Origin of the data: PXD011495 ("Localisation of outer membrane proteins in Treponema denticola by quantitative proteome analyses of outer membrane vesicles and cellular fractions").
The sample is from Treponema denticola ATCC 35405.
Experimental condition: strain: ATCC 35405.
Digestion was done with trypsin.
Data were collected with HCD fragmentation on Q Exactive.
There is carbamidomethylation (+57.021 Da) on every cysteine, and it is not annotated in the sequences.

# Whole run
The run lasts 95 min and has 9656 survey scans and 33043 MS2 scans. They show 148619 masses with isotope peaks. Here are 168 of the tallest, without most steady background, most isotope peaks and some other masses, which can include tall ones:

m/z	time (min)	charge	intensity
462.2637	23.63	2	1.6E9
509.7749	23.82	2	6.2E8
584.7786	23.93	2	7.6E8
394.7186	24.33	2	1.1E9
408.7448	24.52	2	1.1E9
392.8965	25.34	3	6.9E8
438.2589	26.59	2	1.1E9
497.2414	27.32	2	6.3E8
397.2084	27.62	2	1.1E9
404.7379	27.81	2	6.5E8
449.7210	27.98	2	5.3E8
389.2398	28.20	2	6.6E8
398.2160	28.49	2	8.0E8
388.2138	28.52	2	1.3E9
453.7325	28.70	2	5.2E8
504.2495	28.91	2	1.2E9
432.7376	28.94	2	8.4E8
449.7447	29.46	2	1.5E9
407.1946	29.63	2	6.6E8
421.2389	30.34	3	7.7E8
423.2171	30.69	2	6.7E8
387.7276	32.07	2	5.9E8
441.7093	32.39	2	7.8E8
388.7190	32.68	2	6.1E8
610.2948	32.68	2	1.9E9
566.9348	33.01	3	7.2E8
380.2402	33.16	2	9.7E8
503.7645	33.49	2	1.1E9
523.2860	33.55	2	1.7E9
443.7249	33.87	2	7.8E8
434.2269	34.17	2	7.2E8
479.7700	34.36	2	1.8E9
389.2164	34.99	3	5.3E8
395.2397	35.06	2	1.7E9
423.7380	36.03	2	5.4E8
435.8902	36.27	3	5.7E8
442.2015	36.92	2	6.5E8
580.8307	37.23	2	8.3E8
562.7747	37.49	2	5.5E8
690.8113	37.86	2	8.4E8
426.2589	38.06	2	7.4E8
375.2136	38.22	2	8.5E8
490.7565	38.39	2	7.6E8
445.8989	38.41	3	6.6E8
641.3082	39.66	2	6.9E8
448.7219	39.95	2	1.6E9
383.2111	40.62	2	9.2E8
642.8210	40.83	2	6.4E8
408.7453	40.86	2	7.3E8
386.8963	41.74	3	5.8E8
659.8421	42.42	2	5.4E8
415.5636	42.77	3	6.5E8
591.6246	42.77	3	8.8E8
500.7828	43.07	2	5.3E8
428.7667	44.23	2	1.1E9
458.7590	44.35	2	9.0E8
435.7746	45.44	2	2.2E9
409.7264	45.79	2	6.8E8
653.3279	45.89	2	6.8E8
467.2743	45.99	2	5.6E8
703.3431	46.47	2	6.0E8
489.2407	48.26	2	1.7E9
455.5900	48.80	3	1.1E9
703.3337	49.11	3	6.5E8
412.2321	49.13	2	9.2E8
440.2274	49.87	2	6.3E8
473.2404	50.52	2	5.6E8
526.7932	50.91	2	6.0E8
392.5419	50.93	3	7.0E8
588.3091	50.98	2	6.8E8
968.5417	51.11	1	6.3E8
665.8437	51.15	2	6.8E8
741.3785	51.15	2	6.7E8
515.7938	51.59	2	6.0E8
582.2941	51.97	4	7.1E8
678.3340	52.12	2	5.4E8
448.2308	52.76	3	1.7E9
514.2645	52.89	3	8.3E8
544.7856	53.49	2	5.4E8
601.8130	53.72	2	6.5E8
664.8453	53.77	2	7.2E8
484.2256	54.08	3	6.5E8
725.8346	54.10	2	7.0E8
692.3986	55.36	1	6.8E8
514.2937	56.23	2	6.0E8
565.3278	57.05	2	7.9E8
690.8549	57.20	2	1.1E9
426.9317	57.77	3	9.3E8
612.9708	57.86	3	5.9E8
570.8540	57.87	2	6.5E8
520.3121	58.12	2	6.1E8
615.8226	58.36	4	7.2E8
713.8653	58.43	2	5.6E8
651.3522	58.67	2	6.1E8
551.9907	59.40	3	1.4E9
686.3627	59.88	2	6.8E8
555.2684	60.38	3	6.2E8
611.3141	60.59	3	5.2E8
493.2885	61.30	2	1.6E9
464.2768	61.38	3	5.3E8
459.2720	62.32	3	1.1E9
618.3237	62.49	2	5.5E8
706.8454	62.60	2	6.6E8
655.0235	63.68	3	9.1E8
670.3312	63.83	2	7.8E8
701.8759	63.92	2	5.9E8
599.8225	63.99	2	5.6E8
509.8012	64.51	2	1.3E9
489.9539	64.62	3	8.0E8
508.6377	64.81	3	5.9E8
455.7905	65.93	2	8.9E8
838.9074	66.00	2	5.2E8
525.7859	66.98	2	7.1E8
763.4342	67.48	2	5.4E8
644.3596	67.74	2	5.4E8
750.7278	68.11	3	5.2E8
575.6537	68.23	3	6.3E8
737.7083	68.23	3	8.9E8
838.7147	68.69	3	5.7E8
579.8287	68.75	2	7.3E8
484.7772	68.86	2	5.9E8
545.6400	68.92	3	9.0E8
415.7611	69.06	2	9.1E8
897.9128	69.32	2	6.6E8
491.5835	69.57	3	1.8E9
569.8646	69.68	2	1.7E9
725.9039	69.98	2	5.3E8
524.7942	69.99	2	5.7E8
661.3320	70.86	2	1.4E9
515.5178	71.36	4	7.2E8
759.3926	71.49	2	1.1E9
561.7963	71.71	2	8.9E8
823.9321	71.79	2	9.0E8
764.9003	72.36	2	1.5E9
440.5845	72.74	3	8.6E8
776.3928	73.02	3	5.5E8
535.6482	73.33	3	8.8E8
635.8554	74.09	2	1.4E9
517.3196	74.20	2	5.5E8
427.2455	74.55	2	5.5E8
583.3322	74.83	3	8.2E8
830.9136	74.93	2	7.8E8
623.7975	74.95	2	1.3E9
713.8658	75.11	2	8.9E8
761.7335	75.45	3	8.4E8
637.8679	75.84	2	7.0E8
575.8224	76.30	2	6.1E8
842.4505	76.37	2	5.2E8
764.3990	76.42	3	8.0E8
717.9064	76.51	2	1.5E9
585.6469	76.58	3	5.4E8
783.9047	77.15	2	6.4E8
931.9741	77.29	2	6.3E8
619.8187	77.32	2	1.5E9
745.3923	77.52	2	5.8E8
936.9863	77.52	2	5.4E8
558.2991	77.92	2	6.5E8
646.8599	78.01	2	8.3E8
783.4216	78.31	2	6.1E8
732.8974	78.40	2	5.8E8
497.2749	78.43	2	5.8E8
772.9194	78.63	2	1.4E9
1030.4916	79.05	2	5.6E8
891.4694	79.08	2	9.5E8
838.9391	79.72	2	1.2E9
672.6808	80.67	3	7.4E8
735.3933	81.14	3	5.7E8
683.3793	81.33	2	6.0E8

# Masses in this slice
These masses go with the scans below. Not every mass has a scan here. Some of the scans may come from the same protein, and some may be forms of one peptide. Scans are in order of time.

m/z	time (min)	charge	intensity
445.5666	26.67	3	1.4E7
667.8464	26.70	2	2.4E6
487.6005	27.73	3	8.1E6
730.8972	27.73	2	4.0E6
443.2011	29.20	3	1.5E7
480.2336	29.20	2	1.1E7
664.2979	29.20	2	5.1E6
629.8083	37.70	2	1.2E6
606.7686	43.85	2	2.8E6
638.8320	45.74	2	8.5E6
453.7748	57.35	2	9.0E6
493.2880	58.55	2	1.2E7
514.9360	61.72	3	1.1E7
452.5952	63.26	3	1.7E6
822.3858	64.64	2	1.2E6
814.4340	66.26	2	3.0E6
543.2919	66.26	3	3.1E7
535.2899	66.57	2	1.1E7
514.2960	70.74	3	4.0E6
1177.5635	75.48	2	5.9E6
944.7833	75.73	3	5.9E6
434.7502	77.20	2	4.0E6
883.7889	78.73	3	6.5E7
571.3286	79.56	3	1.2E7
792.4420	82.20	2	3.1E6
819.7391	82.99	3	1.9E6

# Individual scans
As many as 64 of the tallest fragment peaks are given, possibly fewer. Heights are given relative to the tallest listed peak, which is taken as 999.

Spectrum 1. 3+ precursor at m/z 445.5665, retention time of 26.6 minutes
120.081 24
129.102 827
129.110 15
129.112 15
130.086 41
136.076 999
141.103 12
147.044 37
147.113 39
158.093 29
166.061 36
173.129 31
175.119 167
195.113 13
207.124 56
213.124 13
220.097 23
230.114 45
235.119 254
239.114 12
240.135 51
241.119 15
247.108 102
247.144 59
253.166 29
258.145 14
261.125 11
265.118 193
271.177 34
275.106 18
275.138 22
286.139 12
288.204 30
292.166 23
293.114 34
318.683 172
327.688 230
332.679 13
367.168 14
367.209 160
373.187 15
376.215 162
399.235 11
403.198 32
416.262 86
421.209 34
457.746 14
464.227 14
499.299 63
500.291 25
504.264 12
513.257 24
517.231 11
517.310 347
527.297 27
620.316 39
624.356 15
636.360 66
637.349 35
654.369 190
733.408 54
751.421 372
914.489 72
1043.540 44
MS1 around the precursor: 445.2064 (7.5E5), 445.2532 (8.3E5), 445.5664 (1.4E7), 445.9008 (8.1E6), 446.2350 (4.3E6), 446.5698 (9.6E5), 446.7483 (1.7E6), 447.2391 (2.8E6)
Peak assignments: {"175.119": "y1+ +R", "288.204": "y2+ +I", "416.262": "y3+ +Q", "517.310": "y4+ +T", "654.369": "y5+ +H", "327.688": "y5++", "751.421": "y6+ +P", "376.215": "y6++", "914.489": "y7+ +Y", "457.746": "y7++", "292.166": "b2+ +YK", "421.209": "b3+ +E", "158.093": "y1-NH3+", "271.177": "y2-NH3+", "399.235": "y3-NH3+", "499.299": "y4-H2O+", "636.360": "y5-H2O+", "318.683": "y5-H2O++", "733.408": "y6-H2O+", "367.209": "y6-H2O++", "513.257": "y8-H2O++", "275.138": "b2-NH3+", "403.198": "b3-H2O+", "207.124": "int PH-CO", "230.114": "int TQ", "235.119": "int PH", "239.114": "int HT", "240.135": "int KE-H2O", "258.145": "int KE", "261.125": "int YP", "265.118": "int EY-CO", "293.114": "int EY", "464.227": "int PHTQ", "129.112": "Imm-R", "136.076": "Imm-Y"}
Candidate peptides:
* YKEYPHTQIR (confidence 0.99)

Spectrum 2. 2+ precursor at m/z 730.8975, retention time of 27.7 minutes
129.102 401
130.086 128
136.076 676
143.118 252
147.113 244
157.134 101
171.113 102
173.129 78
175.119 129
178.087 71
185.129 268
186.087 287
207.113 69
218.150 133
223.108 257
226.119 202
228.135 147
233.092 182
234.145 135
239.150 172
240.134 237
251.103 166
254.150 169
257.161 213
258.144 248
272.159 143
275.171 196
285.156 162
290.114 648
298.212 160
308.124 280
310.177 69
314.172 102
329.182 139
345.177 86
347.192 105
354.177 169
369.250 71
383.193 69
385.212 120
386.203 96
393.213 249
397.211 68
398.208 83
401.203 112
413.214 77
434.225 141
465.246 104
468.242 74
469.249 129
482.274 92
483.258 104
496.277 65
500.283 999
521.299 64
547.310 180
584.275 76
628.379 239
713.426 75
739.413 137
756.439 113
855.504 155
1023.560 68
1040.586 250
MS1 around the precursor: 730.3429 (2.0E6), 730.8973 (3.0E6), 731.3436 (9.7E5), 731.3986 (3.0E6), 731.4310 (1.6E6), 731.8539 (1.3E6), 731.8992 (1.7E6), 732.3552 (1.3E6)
Peak assignments: {"147.113": "y1+ +K", "275.171": "y2+ +Q", "500.283": "y4+ +PQ", "628.379": "y5+ +K", "756.439": "y6+ +Q", "855.504": "y7+ +V", "1040.586": "y9+ +GQ", "251.103": "b2+ +YS", "308.124": "b3+ +G", "129.102": "y1-H2O+", "130.086": "y1-NH3+", "257.161": "y2-H2O+", "258.144": "y2-NH3+", "386.203": "y3-NH3+", "482.274": "y4-H2O+", "483.258": "y4-NH3+", "739.413": "y6-NH3+", "1023.560": "y9-NH3+", "233.092": "b2-H2O+", "290.114": "b3-H2O+", "223.108": "a2+", "143.118": "int GI-CO", "171.113": "int GI", "186.087": "int GQ", "226.119": "int PQ", "228.135": "int QV", "285.156": "int GQV", "354.177": "int PQQ", "413.214": "int GQVQ", "136.076": "Imm-Y"}
Candidate peptides:
* YSGIGQVQKPQQK (confidence 0.99)

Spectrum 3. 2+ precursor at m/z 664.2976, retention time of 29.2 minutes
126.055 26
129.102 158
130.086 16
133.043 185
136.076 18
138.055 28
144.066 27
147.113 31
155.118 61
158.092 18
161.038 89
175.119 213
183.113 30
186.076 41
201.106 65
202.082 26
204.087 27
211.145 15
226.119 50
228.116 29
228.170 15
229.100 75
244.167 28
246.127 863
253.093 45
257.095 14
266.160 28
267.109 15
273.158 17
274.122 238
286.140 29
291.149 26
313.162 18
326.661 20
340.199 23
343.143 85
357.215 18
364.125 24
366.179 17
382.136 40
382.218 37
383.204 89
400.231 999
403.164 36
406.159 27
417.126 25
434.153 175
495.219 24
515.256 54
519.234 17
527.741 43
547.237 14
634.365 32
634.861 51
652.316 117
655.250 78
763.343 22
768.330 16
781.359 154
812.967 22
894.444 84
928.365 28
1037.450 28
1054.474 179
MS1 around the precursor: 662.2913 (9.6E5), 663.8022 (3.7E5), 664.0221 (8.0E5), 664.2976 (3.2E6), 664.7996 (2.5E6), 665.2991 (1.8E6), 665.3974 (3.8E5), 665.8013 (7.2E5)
Peak assignments: {"175.119": "y1+ +R", "400.231": "y3+ +PQ", "515.256": "y4+ +D", "652.316": "y5+ +H", "326.661": "y5++", "781.359": "y6+ +E", "894.444": "y7+ +I", "1054.474": "y8+ +C", "527.741": "y8++", "274.122": "b2+ +CI", "434.153": "b3+ +C", "547.237": "b4+ +I", "928.365": "b7+ +EHD", "158.092": "y1-NH3+", "382.218": "y3-H2O+", "383.204": "y3-NH3+", "763.343": "y6-H2O+", "1037.450": "y8-NH3+", "133.043": "a1+", "246.127": "a2+", "406.159": "a3+", "226.119": "int PQ", "253.093": "int HD", "267.109": "int EH", "364.125": "int EHD-H2O", "382.136": "int EHD", "403.164": "int CIE", "495.219": "int IEHD"}
Candidate peptides:
* CICIEHDPQR (confidence 0.99)

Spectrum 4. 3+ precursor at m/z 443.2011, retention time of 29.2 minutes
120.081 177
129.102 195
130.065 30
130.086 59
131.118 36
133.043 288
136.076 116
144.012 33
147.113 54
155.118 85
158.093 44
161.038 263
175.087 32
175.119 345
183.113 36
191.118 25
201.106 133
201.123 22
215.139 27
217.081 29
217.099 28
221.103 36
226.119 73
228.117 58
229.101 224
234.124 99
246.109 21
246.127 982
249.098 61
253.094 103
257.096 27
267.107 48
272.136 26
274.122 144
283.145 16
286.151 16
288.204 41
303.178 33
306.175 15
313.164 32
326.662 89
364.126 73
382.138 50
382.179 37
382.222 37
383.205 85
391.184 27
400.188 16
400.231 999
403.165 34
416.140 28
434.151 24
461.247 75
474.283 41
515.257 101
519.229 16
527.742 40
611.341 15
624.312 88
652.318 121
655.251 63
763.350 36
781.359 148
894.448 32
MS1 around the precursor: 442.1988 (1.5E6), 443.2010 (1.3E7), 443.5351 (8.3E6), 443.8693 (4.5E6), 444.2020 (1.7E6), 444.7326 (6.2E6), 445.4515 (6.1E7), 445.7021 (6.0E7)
Same neutral mass as scan 3, in a different charge state and at about the same time. The peaks in common include that scan's y1+, y3+, y4+, y5+, y5++, y6+, y7+ and y8++.
Peak assignments: {"175.119": "y1+ +R", "303.178": "y2+ +Q", "400.231": "y3+ +P", "515.257": "y4+ +D", "652.318": "y5+ +H", "326.662": "y5++", "781.359": "y6+ +E", "391.184": "y6++", "894.448": "y7+ +I", "527.742": "y8++ +C", "274.122": "b2+ +CI", "434.151": "b3+ +C", "158.093": "y1-NH3+", "286.151": "y2-NH3+", "382.222": "y3-H2O+", "383.205": "y3-NH3+", "763.350": "y6-H2O+", "382.179": "y6-H2O++", "519.229": "y8-NH3++", "416.140": "b3-H2O+", "133.043": "a1+", "246.127": "a2+", "226.119": "int PQ", "249.098": "int EH-H2O", "253.094": "int HD", "267.107": "int EH", "364.126": "int EHD-H2O", "382.138": "int EHD", "403.165": "int CIE"}
Candidate peptides:
* CICIEHDPQR (confidence 0.99)

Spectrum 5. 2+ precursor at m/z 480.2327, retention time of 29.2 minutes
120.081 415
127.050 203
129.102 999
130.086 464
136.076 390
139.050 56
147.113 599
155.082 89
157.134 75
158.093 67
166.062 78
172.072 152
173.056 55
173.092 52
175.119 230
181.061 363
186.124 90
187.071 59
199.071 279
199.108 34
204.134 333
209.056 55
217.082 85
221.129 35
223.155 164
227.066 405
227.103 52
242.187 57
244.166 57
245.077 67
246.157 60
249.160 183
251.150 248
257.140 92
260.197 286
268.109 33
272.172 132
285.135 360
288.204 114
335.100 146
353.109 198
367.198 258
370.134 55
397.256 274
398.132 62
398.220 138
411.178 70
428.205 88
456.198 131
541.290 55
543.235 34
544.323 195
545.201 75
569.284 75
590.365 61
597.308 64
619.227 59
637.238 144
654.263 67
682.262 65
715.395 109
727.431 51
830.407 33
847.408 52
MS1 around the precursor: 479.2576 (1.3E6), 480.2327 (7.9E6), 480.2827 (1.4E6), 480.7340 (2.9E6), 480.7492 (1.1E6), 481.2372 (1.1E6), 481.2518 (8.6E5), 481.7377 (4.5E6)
Peak assignments: {"147.113": "y1+ +K", "260.197": "y2+ +L", "397.256": "y3+ +H", "544.323": "y4+ +F", "715.395": "y6+ +GN", "245.077": "b2+ +ED", "129.102": "y1-H2O+", "130.086": "y1-NH3+", "242.187": "y2-H2O+", "227.066": "b2-H2O+", "398.132": "b4-H2O+", "545.201": "b5-H2O+", "682.262": "b6-H2O+", "217.082": "a2+", "398.220": "int FHL", "456.198": "int GNFH", "120.081": "Imm-F"}
Candidate peptides:
* EDGNFHLK (confidence 0.99)

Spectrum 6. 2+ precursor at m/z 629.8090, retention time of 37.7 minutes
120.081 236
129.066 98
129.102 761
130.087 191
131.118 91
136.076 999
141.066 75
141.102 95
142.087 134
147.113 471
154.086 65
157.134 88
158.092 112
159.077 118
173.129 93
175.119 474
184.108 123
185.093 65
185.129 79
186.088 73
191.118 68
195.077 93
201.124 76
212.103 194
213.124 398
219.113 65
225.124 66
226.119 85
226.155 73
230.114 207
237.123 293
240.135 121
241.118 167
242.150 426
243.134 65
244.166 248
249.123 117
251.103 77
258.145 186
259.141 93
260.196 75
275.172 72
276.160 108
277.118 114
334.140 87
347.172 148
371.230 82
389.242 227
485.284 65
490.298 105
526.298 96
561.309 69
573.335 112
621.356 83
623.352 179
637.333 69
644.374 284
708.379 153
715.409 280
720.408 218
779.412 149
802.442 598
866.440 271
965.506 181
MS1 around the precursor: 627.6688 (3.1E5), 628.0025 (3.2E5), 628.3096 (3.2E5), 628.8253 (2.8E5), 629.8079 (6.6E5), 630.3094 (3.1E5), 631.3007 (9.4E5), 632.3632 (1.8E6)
Peak assignments: {"175.119": "y1+ +R", "490.298": "y4+ +TLT", "637.333": "y5+ +M[Oxidation]", "708.379": "y6+ +A", "779.412": "y7+ +A", "866.440": "y8+ +S", "129.066": "b2+ +AG", "230.114": "b3+ +T", "158.092": "y1-NH3+", "259.141": "y2-NH3+", "573.335": "y5-CH4SO+", "644.374": "y6-CH4SO+", "715.409": "y7-CH4SO+", "802.442": "y8-CH4SO+", "965.506": "y9-CH4SO+", "212.103": "b3-H2O+", "136.076": "Imm-Y"}
Candidate peptides:
* AGTYSAAM[Oxidation]TLTR (confidence 0.99)

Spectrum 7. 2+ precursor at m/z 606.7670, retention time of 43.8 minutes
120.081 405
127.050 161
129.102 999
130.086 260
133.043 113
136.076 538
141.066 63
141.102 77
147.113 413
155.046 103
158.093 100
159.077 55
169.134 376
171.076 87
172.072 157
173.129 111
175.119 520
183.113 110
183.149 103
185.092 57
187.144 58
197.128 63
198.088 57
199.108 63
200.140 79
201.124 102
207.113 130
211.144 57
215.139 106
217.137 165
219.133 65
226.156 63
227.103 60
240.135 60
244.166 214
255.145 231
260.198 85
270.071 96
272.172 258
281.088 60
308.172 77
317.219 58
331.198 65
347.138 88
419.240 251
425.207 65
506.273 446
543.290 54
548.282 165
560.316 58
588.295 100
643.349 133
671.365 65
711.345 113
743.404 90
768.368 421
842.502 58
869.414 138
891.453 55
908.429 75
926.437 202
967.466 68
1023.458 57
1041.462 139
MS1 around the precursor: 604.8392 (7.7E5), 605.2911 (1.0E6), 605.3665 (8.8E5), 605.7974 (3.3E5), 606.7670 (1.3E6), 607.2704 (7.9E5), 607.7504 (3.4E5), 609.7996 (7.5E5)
Peak assignments: {"175.119": "y1+ +R", "272.172": "y2+ +P", "419.240": "y3+ +F", "548.282": "y4+ +E", "711.345": "y5+ +Y", "768.368": "y6+ +G", "869.414": "y7+ +T", "926.437": "y8+ +G", "1041.462": "y9+ +D", "172.072": "b2+ +GN", "158.093": "y1-NH3+", "255.145": "y2-NH3+", "908.429": "y8-H2O+", "1023.458": "y9-H2O+", "155.046": "b2-NH3+", "270.071": "b3-NH3+", "141.066": "int GT-H2O", "159.077": "int GT", "120.081": "Imm-F", "136.076": "Imm-Y"}
Candidate peptides:
* GNDGTGYEFPR (confidence 0.99)

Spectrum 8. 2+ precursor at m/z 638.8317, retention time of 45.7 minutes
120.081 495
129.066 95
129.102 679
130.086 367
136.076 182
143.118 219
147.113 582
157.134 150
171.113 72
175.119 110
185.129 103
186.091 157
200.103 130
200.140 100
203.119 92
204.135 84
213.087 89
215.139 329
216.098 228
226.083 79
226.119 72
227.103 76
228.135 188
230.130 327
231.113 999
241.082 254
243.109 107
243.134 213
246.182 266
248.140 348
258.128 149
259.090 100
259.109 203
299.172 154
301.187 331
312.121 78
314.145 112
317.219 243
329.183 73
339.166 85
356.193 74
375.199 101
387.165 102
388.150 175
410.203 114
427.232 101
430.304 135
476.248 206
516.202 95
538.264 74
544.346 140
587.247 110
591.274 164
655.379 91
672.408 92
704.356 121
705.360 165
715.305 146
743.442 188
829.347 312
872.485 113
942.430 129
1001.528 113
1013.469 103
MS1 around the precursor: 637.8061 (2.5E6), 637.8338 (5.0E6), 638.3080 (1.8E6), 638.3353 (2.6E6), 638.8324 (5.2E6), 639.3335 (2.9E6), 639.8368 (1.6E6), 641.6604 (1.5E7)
Peak assignments: {"147.113": "y1+ +K", "246.182": "y2+ +V", "317.219": "y3+ +A", "430.304": "y4+ +L", "544.346": "y5+ +N", "672.408": "y6+ +Q", "743.442": "y7+ +A", "872.485": "y8+ +E", "1001.528": "y9+ +E", "129.102": "y1-H2O+", "130.086": "y1-NH3+", "655.379": "y6-NH3+", "259.109": "b2-NH3+", "387.165": "b3-H2O+", "388.150": "b3-NH3+", "587.247": "b5-H2O+", "715.305": "b6-H2O+", "829.347": "b7-H2O+", "942.430": "b8-H2O+", "1013.469": "b9-H2O+", "248.140": "a2+", "299.172": "int NLA", "314.145": "int AQN", "356.193": "int QNL", "427.232": "int AQNL", "120.081": "Imm-F"}
Candidate peptides:
* QFEEAQNLAVK (confidence 0.99)

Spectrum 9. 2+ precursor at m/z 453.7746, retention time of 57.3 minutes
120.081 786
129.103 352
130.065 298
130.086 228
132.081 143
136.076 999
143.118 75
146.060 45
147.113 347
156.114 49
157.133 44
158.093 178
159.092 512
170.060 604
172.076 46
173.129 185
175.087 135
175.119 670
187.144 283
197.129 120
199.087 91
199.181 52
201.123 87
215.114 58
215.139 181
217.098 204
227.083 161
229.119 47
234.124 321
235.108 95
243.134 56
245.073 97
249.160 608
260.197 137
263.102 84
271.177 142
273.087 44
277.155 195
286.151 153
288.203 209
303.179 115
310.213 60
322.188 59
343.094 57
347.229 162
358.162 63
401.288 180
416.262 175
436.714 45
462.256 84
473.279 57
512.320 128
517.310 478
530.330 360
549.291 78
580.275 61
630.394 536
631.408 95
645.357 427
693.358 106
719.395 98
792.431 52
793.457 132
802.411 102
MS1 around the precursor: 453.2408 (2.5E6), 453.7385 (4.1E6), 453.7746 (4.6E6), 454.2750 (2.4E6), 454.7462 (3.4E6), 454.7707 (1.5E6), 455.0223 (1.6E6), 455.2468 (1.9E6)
Peak assignments: {"175.119": "y1+ +R", "303.179": "y3+ +AG", "416.262": "y4+ +I", "517.310": "y5+ +T", "630.394": "y6+ +I", "793.457": "y7+ +Y", "277.155": "b2+ +LY", "158.093": "y1-NH3+", "215.114": "y2-NH3+", "286.151": "y3-NH3+", "473.279": "b4-H2O+", "249.160": "a2+", "136.076": "Imm-Y"}
Candidate peptides:
* LYITIAGR (confidence 0.99)

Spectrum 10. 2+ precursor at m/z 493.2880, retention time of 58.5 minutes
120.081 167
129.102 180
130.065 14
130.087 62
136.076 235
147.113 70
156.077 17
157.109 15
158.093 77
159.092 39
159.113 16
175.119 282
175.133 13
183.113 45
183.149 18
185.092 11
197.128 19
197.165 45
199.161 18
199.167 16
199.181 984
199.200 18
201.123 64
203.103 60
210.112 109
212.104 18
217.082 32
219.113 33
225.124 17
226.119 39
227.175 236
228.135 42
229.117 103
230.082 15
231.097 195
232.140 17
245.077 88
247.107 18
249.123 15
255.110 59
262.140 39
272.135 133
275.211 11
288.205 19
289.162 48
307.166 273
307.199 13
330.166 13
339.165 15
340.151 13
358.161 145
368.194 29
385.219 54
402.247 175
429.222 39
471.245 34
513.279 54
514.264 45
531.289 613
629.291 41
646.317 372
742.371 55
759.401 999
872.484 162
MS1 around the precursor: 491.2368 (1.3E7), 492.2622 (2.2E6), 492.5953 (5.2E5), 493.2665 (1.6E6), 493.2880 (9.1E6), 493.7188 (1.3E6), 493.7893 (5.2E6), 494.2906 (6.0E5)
Peak assignments: {"175.119": "y1+ +R", "289.162": "y2+ +N", "402.247": "y3+ +L", "531.289": "y4+ +E", "646.317": "y5+ +D", "759.401": "y6+ +L", "872.484": "y7+ +I", "227.175": "b2+ +II", "157.109": "y1-H2O+", "158.093": "y1-NH3+", "272.135": "y2-NH3+", "385.219": "y3-NH3+", "513.279": "y4-H2O+", "514.264": "y4-NH3+", "629.291": "y5-NH3+", "742.371": "y6-NH3+", "199.181": "a2+", "201.123": "int LD-CO", "217.082": "int DE-CO", "228.135": "int LN", "229.117": "int LD", "245.077": "int DE", "340.151": "int LDE-H2O", "358.161": "int LDE", "471.245": "int ILDE"}
Candidate peptides:
* IILDELNR (confidence 0.99)

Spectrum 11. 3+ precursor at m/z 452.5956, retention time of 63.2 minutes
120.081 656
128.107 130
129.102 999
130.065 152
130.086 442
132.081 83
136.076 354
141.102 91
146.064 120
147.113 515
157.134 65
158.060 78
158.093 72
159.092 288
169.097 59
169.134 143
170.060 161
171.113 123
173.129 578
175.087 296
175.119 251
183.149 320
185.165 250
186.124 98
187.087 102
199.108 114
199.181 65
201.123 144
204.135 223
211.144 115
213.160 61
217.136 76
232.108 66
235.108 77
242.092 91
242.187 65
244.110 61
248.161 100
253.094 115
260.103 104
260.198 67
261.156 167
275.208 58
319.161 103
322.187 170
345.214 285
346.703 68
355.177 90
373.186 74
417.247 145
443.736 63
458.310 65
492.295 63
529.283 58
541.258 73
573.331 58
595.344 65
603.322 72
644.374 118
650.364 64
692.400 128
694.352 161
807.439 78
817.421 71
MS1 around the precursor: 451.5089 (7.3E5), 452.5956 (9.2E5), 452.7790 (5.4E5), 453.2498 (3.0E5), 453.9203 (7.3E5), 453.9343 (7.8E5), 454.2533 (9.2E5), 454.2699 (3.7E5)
Peak assignments: {"147.113": "y1+ +K", "204.135": "y2+ +G", "261.156": "y3+ +G", "417.247": "y5+ +GV", "603.322": "y6+ +W", "817.421": "y8+ +DV", "201.123": "b2+ +SL", "129.102": "y1-H2O+", "130.086": "y1-NH3+", "186.124": "y2-H2O+", "173.129": "a2+", "159.092": "Imm-W"}
Candidate peptides:
* SLPLKDVWGVGGK (confidence 0.99)

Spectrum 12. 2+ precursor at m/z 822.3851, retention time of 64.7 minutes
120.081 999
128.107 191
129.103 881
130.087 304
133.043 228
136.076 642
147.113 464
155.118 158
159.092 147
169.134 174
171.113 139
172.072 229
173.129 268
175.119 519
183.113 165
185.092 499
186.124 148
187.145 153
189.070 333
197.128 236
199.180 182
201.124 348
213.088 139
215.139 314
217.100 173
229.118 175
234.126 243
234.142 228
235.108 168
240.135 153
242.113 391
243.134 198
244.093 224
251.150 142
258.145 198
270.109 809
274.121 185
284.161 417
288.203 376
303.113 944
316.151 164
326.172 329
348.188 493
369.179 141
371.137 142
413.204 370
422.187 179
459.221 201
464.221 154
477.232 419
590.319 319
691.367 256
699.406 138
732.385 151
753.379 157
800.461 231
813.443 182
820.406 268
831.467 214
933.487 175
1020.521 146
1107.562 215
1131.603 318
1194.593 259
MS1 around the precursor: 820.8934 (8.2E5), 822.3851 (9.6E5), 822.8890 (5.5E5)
Peak assignments: {"147.113": "y1+ +K", "234.142": "y2+ +S", "348.188": "y3+ +N", "477.232": "y4+ +E", "590.319": "y5+ +L", "691.367": "y6+ +T", "820.406": "y7+ +E", "933.487": "y8+ +I", "1020.521": "y9+ +S", "1107.562": "y10+ +S", "1194.593": "y11+ +S", "189.070": "b2+ +MG", "303.113": "b3+ +N", "129.103": "y1-H2O+", "130.087": "y1-NH3+", "459.221": "y4-H2O+", "120.081": "Imm-F"}
Candidate peptides:
* MGNFSSSIETLENSK (confidence 0.99)

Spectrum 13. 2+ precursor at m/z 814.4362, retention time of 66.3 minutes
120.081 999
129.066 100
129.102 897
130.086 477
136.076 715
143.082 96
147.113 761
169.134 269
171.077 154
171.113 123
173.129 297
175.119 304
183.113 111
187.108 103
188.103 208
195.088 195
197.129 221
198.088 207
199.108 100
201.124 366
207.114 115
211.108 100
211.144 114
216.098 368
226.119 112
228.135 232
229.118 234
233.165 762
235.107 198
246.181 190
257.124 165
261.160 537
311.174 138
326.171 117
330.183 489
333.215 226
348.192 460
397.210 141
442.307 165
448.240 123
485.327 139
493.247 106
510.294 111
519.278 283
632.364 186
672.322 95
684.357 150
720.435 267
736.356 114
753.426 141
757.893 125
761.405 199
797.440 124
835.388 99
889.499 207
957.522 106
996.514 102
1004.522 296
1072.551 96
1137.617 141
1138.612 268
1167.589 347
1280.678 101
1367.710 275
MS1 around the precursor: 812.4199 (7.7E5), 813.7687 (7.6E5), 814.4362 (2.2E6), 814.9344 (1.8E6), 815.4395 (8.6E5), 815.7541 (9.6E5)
Peak assignments: {"147.113": "y1+ +K", "246.181": "y2+ +V", "333.215": "y3+ +S", "448.240": "y4+ +D", "519.278": "y5+ +A", "632.364": "y6+ +I", "761.405": "y7+ +E", "889.499": "y8+ +K", "1004.522": "y9+ +D", "1167.589": "y10+ +Y", "1280.678": "y11+ +L", "1367.710": "y12+ +S", "684.357": "y12++", "757.893": "y13++ +F", "261.160": "b2+ +IF", "348.192": "b3+ +S", "996.514": "b8+", "129.102": "y1-H2O+", "130.086": "y1-NH3+", "330.183": "b3-H2O+", "233.165": "a2+", "173.129": "int SL-CO", "183.113": "int SL-H2O", "187.108": "int SV", "201.124": "int SL", "207.114": "int FS-CO", "235.107": "int FS", "120.081": "Imm-F", "136.076": "Imm-Y"}
Candidate peptides:
* IFSLYDKEIADSVK (confidence 0.99)

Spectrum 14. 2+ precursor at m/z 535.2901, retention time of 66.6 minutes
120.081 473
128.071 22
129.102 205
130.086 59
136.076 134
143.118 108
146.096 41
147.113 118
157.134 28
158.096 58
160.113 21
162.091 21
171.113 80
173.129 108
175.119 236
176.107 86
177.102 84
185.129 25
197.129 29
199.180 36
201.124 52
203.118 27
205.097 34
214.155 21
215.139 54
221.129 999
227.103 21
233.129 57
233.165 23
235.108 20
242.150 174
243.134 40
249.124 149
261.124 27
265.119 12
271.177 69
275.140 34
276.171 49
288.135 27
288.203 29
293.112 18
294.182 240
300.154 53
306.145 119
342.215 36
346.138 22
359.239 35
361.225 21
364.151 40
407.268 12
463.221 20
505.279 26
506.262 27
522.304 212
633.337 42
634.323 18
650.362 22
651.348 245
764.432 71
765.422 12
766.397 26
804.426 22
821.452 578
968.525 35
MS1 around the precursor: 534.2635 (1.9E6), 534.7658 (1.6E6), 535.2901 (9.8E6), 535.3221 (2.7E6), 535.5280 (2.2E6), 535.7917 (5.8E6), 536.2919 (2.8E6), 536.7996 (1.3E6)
Peak assignments: {"175.119": "y1+ +R", "288.203": "y2+ +I", "359.239": "y3+ +A", "522.304": "y4+ +Y", "651.348": "y5+ +E", "764.432": "y6+ +I", "821.452": "y7+ +G", "968.525": "y8+ +F", "249.124": "b2+ +TF", "306.145": "b3+ +G", "271.177": "y2-NH3+", "342.215": "y3-NH3+", "505.279": "y4-NH3+", "633.337": "y5-H2O+", "634.323": "y5-NH3+", "804.426": "y7-NH3+", "288.135": "b3-H2O+", "221.129": "a2+", "143.118": "int GI-CO", "157.134": "int AI-CO", "171.113": "int GI", "177.102": "int FG-CO", "185.129": "int AI", "205.097": "int FG", "215.139": "int IE-CO", "235.108": "int YA", "243.134": "int IE", "265.119": "int EY-CO", "293.112": "int EY", "300.154": "int GIE", "346.138": "int EYA-H2O", "364.151": "int EYA", "463.221": "int GIEY", "120.081": "Imm-F", "136.076": "Imm-Y"}
Candidate peptides:
* TFGIEYAIR (confidence 0.99)

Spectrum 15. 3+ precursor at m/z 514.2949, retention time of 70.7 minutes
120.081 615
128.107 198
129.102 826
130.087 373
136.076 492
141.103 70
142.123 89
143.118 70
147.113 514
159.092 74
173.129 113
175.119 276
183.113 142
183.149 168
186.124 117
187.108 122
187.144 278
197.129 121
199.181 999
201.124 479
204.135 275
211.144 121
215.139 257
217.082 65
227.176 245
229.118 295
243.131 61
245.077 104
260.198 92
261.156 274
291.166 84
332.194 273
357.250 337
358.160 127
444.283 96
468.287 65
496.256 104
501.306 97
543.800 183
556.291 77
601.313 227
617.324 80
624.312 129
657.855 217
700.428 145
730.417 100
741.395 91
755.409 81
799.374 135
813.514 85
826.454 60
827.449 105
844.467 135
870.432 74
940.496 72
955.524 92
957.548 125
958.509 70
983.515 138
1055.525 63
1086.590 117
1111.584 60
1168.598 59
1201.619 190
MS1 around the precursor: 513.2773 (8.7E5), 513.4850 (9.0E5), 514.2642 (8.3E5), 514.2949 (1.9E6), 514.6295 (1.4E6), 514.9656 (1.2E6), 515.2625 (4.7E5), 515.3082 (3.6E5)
Relative to scan 10, the neutral mass is about 555.30 Da heavier. The peaks in common include that scan's b2+. Shifted by that mass: scan 10's y1+ to 730.417 (y7+ here), y2+ to 844.467 (y8+ here), y3+ to 957.548 (y9+ here), y4+ to 1086.590 (y10+ here), y5+ to 1201.619 (y11+ here).
Peak assignments: {"147.113": "y1+ +K", "204.135": "y2+ +G", "261.156": "y3+ +G", "332.194": "y4+ +A", "730.417": "y7+ +RLE", "844.467": "y8+ +N", "957.548": "y9+ +L", "1086.590": "y10+ +E", "543.800": "y10++", "1201.619": "y11+ +D", "601.313": "y11++", "657.855": "y12++ +L", "227.176": "b2+ +II", "129.102": "y1-H2O+", "130.087": "y1-NH3+", "186.124": "y2-H2O+", "187.108": "y2-NH3+", "826.454": "y8-H2O+", "199.181": "a2+", "358.160": "int LDE"}
Candidate peptides:
* IILDELNRLEAGGK (confidence 0.99)

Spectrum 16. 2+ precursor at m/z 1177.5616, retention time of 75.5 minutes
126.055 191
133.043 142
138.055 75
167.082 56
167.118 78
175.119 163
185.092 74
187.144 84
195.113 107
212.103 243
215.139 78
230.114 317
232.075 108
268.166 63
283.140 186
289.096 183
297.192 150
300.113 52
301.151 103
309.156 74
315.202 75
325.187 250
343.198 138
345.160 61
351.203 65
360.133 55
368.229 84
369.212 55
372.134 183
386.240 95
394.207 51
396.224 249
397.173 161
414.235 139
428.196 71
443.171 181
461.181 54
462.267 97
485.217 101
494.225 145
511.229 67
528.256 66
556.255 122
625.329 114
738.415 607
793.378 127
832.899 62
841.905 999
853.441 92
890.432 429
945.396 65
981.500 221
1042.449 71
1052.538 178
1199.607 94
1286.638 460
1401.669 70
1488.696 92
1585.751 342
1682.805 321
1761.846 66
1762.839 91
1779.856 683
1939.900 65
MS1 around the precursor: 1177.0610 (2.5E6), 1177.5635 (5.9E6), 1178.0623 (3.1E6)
Peak assignments: {"175.119": "y1+ +R", "462.267": "y4+ +SSL", "625.329": "y5+ +Y", "738.415": "y6+ +I", "853.441": "y7+ +D", "981.500": "y9+ +GA", "1052.538": "y10+ +A", "1199.607": "y11+ +F", "1286.638": "y12+ +S", "1401.669": "y13+ +D", "1488.696": "y14+ +S", "1585.751": "y15+ +P", "793.378": "y15++", "1682.805": "y16+ +P", "841.905": "y16++", "1779.856": "y17+ +P", "890.432": "y17++", "1939.900": "y18+ +C", "230.114": "b3+ +GAT", "343.198": "b4+ +I", "414.235": "b5+ +A", "832.899": "y16-H2O++", "1761.846": "y17-H2O+", "1762.839": "y17-NH3+", "212.103": "b3-H2O+", "325.187": "b4-H2O+", "396.224": "b5-H2O+", "556.255": "b6-H2O+", "315.202": "a4+", "386.240": "a5+", "167.082": "int PS-H2O", "167.118": "int PP-CO", "185.092": "int PS", "187.144": "int TI-CO", "195.113": "int PP", "215.139": "int TI", "232.075": "int AC", "345.160": "int IAC", "397.173": "int PPSD", "494.225": "int PPPSD", "133.043": "Imm-C(cam)"}
Candidate peptides:
* GATIACPPPSDSFAGADIYSSLR with an M+1 precursor (confidence 0.99)

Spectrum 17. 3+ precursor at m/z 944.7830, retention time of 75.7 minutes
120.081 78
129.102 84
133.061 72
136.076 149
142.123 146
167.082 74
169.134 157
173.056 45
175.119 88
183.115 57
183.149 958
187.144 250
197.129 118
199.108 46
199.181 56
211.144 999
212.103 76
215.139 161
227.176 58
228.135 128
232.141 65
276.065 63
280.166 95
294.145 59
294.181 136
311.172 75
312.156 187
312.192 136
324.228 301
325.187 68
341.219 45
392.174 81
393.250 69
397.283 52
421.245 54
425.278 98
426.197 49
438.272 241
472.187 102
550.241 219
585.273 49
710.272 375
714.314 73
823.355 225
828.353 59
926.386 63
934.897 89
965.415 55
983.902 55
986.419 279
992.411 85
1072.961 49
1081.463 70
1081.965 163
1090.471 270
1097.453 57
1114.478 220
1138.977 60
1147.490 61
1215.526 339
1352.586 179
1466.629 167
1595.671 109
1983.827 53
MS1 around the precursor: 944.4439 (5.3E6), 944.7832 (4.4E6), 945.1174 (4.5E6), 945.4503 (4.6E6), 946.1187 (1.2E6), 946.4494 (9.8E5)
Peak assignments: {"175.119": "y1+ +R", "232.141": "y2+ +G", "392.174": "y3+ +C", "550.241": "y5+ +GT", "710.272": "y6+ +C", "823.355": "y7+ +I", "986.419": "y8+ +Y", "1114.478": "y9+ +Q", "1215.526": "y10+ +T", "1352.586": "y11+ +H", "1466.629": "y12+ +N", "1595.671": "y13+ +E", "934.897": "y15++ +CL", "1983.827": "y16+ +D", "992.411": "y16++", "1090.471": "y18++ +PV", "1147.490": "y19++ +N", "215.139": "b2+ +IT", "312.192": "b3+ +P", "425.278": "b4+ +L", "1097.453": "y9-NH3+", "926.386": "y15-NH3++", "983.902": "y16-NH3++", "1081.463": "y18-H2O++", "1081.965": "y18-NH3++", "1138.977": "y19-NH3++", "197.129": "b2-H2O+", "294.181": "b3-H2O+", "187.144": "a2+", "397.283": "a4+", "183.149": "int PL-CO", "199.108": "int TP", "199.181": "int LL-CO", "211.144": "int PL", "212.103": "int NP", "227.176": "int LL", "228.135": "int LN", "276.065": "int DC", "311.172": "int NPV", "312.156": "int PVD", "324.228": "int PLL", "325.187": "int LNP", "341.219": "int LLN", "426.197": "int NPVD", "438.272": "int PLLN", "472.187": "int PVDC", "585.273": "int PVDCL", "714.314": "int PVDCLE", "136.076": "Imm-Y"}
Candidate peptides:
* ITPLLNPVDCLENHTQYICGTCGR with an M+1 precursor (confidence 0.99)

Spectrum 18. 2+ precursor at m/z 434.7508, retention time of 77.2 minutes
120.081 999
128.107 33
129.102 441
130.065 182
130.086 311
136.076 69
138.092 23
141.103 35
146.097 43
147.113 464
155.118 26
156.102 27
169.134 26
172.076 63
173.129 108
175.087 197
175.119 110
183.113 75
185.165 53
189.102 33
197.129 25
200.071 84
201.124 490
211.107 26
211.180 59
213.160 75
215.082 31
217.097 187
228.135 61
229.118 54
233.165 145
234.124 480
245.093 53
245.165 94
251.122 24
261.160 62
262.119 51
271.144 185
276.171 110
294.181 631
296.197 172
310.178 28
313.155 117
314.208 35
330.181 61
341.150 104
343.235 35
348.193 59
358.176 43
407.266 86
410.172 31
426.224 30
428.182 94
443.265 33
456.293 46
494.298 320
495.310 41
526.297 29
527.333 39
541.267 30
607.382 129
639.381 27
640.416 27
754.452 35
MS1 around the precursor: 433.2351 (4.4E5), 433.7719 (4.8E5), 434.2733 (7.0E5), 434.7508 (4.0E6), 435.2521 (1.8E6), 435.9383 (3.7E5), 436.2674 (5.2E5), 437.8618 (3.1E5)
Peak assignments: {"147.113": "y1+ +K", "294.181": "y2+ +F", "407.266": "y3+ +L", "494.298": "y4+ +S", "607.382": "y5+ +L", "754.452": "y6+ +F", "262.119": "b2+ +NF", "129.102": "y1-H2O+", "130.086": "y1-NH3+", "276.171": "y2-H2O+", "245.093": "b2-NH3+", "358.176": "b3-NH3+", "234.124": "a2+", "173.129": "int LS-CO", "183.113": "int LS-H2O", "201.124": "int LS", "233.165": "int FL-CO", "261.160": "int FL", "296.197": "int LSL-H2O", "314.208": "int LSL", "330.181": "int FLS-H2O", "348.193": "int FLS", "120.081": "Imm-F"}
Candidate peptides:
* NFLSLFK (confidence 0.99)

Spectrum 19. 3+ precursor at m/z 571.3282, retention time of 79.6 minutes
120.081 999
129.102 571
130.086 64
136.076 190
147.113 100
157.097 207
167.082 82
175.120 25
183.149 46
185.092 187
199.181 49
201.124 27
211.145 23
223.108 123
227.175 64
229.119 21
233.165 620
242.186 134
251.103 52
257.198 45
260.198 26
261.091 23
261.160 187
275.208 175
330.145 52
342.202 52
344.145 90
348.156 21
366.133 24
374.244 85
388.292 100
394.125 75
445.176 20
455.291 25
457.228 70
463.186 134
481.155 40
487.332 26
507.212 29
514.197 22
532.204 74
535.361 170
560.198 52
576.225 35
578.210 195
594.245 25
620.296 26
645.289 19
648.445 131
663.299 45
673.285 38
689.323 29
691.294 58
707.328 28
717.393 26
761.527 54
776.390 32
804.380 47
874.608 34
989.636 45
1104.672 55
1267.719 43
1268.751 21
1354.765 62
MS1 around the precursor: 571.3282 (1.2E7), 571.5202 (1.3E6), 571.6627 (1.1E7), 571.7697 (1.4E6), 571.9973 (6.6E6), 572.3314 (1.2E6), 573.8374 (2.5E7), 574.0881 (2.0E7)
Peak assignments: {"147.113": "y1+ +K", "275.208": "y2+ +K", "388.292": "y3+ +L", "535.361": "y4+ +F", "648.445": "y5+ +L", "761.527": "y6+ +L", "874.608": "y7+ +L", "989.636": "y8+ +D", "1104.672": "y9+ +D", "1354.765": "y11+ +SY", "261.160": "b2+ +IF", "129.102": "y1-H2O+", "130.086": "y1-NH3+", "257.198": "y2-H2O+", "233.165": "a2+", "157.097": "int PS-CO", "167.082": "int PS-H2O", "185.092": "int PS", "199.181": "int LL-CO", "201.124": "int DL-CO", "223.108": "int SY-CO", "227.175": "int LL", "229.119": "int DL", "242.186": "int LK", "251.103": "int SY", "330.145": "int PSY-H2O", "342.202": "int DLL", "344.145": "int DDL", "348.156": "int PSY", "374.244": "int LLF", "394.125": "int YDD", "457.228": "int DDLL", "463.186": "int PSYD", "481.155": "int SYDD", "507.212": "int YDDL", "578.210": "int PSYDD", "691.294": "int PSYDDL", "120.081": "Imm-F", "136.076": "Imm-Y"}
Candidate peptides:
* IFPSYDDLLLFLKK (confidence 0.99)

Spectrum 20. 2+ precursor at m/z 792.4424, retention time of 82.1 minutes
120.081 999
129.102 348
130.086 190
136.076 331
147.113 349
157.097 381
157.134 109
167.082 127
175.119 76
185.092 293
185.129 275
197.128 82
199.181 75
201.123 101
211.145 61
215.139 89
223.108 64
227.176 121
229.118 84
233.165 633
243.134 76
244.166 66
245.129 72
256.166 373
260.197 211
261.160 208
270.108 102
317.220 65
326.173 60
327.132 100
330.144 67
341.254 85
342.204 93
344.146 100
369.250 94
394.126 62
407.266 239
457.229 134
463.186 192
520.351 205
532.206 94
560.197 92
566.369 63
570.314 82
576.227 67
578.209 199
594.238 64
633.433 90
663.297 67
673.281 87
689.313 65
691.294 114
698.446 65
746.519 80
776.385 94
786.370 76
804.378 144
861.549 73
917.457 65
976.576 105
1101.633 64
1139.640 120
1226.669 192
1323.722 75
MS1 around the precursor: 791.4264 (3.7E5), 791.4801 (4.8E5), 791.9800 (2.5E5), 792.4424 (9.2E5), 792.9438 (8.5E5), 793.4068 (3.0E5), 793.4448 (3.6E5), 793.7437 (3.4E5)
Against scan 19, the neutral mass is about 128.09 Da lighter. The peaks in common include scan 19's b2+ and y1+. Shifted by that mass: scan 19's y3+ to 260.197 (y2+ here), y4+ to 407.266 (y3+ here), y5+ to 520.351 (y4+ here), y6+ to 633.433 (y5+ here), y7+ to 746.519 (y6+ here).
Peak assignments: {"147.113": "y1+ +K", "260.197": "y2+ +L", "407.266": "y3+ +F", "520.351": "y4+ +L", "633.433": "y5+ +L", "746.519": "y6+ +L", "861.549": "y7+ +D", "976.576": "y8+ +D", "1139.640": "y9+ +Y", "1226.669": "y10+ +S", "1323.722": "y11+ +P", "261.160": "b2+ +IF", "129.102": "y1-H2O+", "130.086": "y1-NH3+", "233.165": "a2+", "157.097": "int PS-CO", "167.082": "int PS-H2O", "185.092": "int PS", "199.181": "int LL-CO", "201.123": "int DL-CO", "227.176": "int LL", "229.118": "int DL", "245.129": "int FP", "342.204": "int DLL", "344.146": "int DDL", "394.126": "int YDD", "457.229": "int DDLL", "463.186": "int PSYD", "578.209": "int PSYDD", "691.294": "int PSYDDL", "120.081": "Imm-F", "136.076": "Imm-Y"}
Candidate peptides:
* IFPSYDDLLLFLK (confidence 0.99)

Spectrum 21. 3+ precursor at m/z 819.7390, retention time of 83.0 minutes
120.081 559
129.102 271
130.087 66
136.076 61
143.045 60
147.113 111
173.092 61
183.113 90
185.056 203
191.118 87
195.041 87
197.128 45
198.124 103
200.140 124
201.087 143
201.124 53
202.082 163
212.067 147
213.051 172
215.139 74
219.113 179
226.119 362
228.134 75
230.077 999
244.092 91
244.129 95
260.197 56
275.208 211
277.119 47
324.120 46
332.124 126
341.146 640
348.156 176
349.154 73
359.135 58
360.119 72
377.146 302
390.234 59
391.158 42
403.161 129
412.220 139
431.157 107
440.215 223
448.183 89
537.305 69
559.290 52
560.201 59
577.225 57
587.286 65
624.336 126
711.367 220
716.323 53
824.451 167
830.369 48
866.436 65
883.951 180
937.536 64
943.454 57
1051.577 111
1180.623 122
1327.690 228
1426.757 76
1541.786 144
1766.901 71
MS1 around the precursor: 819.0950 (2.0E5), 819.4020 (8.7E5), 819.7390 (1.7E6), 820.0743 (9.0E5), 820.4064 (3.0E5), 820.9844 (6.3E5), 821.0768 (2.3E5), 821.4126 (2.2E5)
Peak assignments: {"147.113": "y1+ +K", "275.208": "y2+ +K", "390.234": "y3+ +D", "537.305": "y4+ +F", "624.336": "y5+ +S", "711.367": "y6+ +S", "824.451": "y7+ +L", "937.536": "y8+ +L", "1051.577": "y9+ +N", "1180.623": "y10+ +E", "1327.690": "y11+ +F", "1426.757": "y12+ +V", "1541.786": "y13+ +D", "1766.901": "y15+ +PQ", "883.951": "y15++", "230.077": "b2+ +DN", "377.146": "b3+ +F", "448.183": "b4+ +A", "577.225": "b5+ +E", "129.102": "y1-H2O+", "130.087": "y1-NH3+", "212.067": "b2-H2O+", "213.051": "b2-NH3+", "359.135": "b3-H2O+", "360.119": "b3-NH3+", "431.157": "b4-NH3+", "560.201": "b5-NH3+", "202.082": "a2+", "349.154": "a3+", "173.092": "int AE-CO", "183.113": "int LS-H2O", "191.118": "int FA-CO", "198.124": "int PQ-CO", "200.140": "int NL-CO", "201.087": "int AE", "201.124": "int LS", "219.113": "int FA", "226.119": "int PQ", "228.134": "int NL", "244.092": "int QD", "244.129": "int DK", "277.119": "int FE", "341.146": "int PQD", "348.156": "int FAE", "440.215": "int PQDV", "587.286": "int PQDVF", "716.323": "int PQDVFE", "120.081": "Imm-F"}
Candidate peptides:
* DNFAEIPQDVFENLLSSFDKK with an M+1 precursor (confidence 0.99)

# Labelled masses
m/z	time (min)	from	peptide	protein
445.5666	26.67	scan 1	YKEYPHTQIR	Uncharacterized protein (Q73JK2)
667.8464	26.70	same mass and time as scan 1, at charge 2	YKEYPHTQIR	Uncharacterized protein (Q73JK2)
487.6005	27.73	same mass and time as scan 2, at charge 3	YSGIGQVQKPQQK	Membrane protein, putative (Q73J70)
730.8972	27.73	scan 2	YSGIGQVQKPQQK	Membrane protein, putative (Q73J70)
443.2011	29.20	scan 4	CICIEHDPQR	Uncharacterized protein (Q73JK2)
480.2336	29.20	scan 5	EDGNFHLK	Membrane protein, putative (Q73J70)
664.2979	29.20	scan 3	CICIEHDPQR	Uncharacterized protein (Q73JK2)
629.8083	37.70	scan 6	AGTYSAAM[Oxidation]TLTR	Membrane protein, putative (Q73J70)
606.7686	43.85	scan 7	GNDGTGYEFPR	Uncharacterized protein (Q73LB9)
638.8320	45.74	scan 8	QFEEAQNLAVK	Membrane protein, putative (Q73J70)
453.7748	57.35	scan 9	LYITIAGR	purE
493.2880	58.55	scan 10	IILDELNR	Membrane protein, putative (Q73J70)
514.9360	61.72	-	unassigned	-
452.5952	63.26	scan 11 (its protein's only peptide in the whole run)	SLPLKDVWGVGGK	dinB (rests on one peptide)
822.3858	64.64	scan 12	MGNFSSSIETLENSK	Uncharacterized protein (Q73LB9)
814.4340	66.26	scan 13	IFSLYDKEIADSVK	purE
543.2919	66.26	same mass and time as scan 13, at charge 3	IFSLYDKEIADSVK	purE
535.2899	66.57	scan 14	TFGIEYAIR	purE
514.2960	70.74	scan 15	IILDELNRLEAGGK	Membrane protein, putative (Q73J70)
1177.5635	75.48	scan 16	GATIACPPPSDSFAGADIYSSLR with an M+1 precursor	purE
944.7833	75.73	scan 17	ITPLLNPVDCLENHTQYICGTCGR with an M+1 precursor	Uncharacterized protein (Q73JK2)
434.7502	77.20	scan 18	NFLSLFK	Membrane protein, putative (Q73J70)
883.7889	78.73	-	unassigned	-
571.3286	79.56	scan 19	IFPSYDDLLLFLKK	Uncharacterized protein (Q73JK2)
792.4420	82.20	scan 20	IFPSYDDLLLFLK	Uncharacterized protein (Q73JK2)
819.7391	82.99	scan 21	DNFAEIPQDVFENLLSSFDKK with an M+1 precursor	Membrane protein, putative (Q73J70)

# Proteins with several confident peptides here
- Scans 1, 3, 4, 17, 19 and 20: 5 peptides of Uncharacterized protein (TDE_2416, Q73JK2). These scans cover residues 12-45, 91-104 and 122-131 of its 147 residues.
- Scans 2, 5, 6, 8, 10, 15, 18 and 21: 8 peptides of Membrane protein, putative (TDE_2706, Q73J70). These scans cover residues 218-224, 358-369, 402-412, 428-435, 469-489, 539-551 and 589-602 of its 625 residues.
- Scans 7 and 12: 2 peptides of Uncharacterized protein (TDE_1946, Q73LB9). These scans cover residues 77-91 and 212-222 of its 344 residues.
- Scans 9, 13, 14 and 16: 4 peptides of Phosphoribosylaminoimidazole carboxylase (purE, Q73PV9). These scans cover residues 27-35, 61-68, 82-104 and 127-140 of its 159 residues.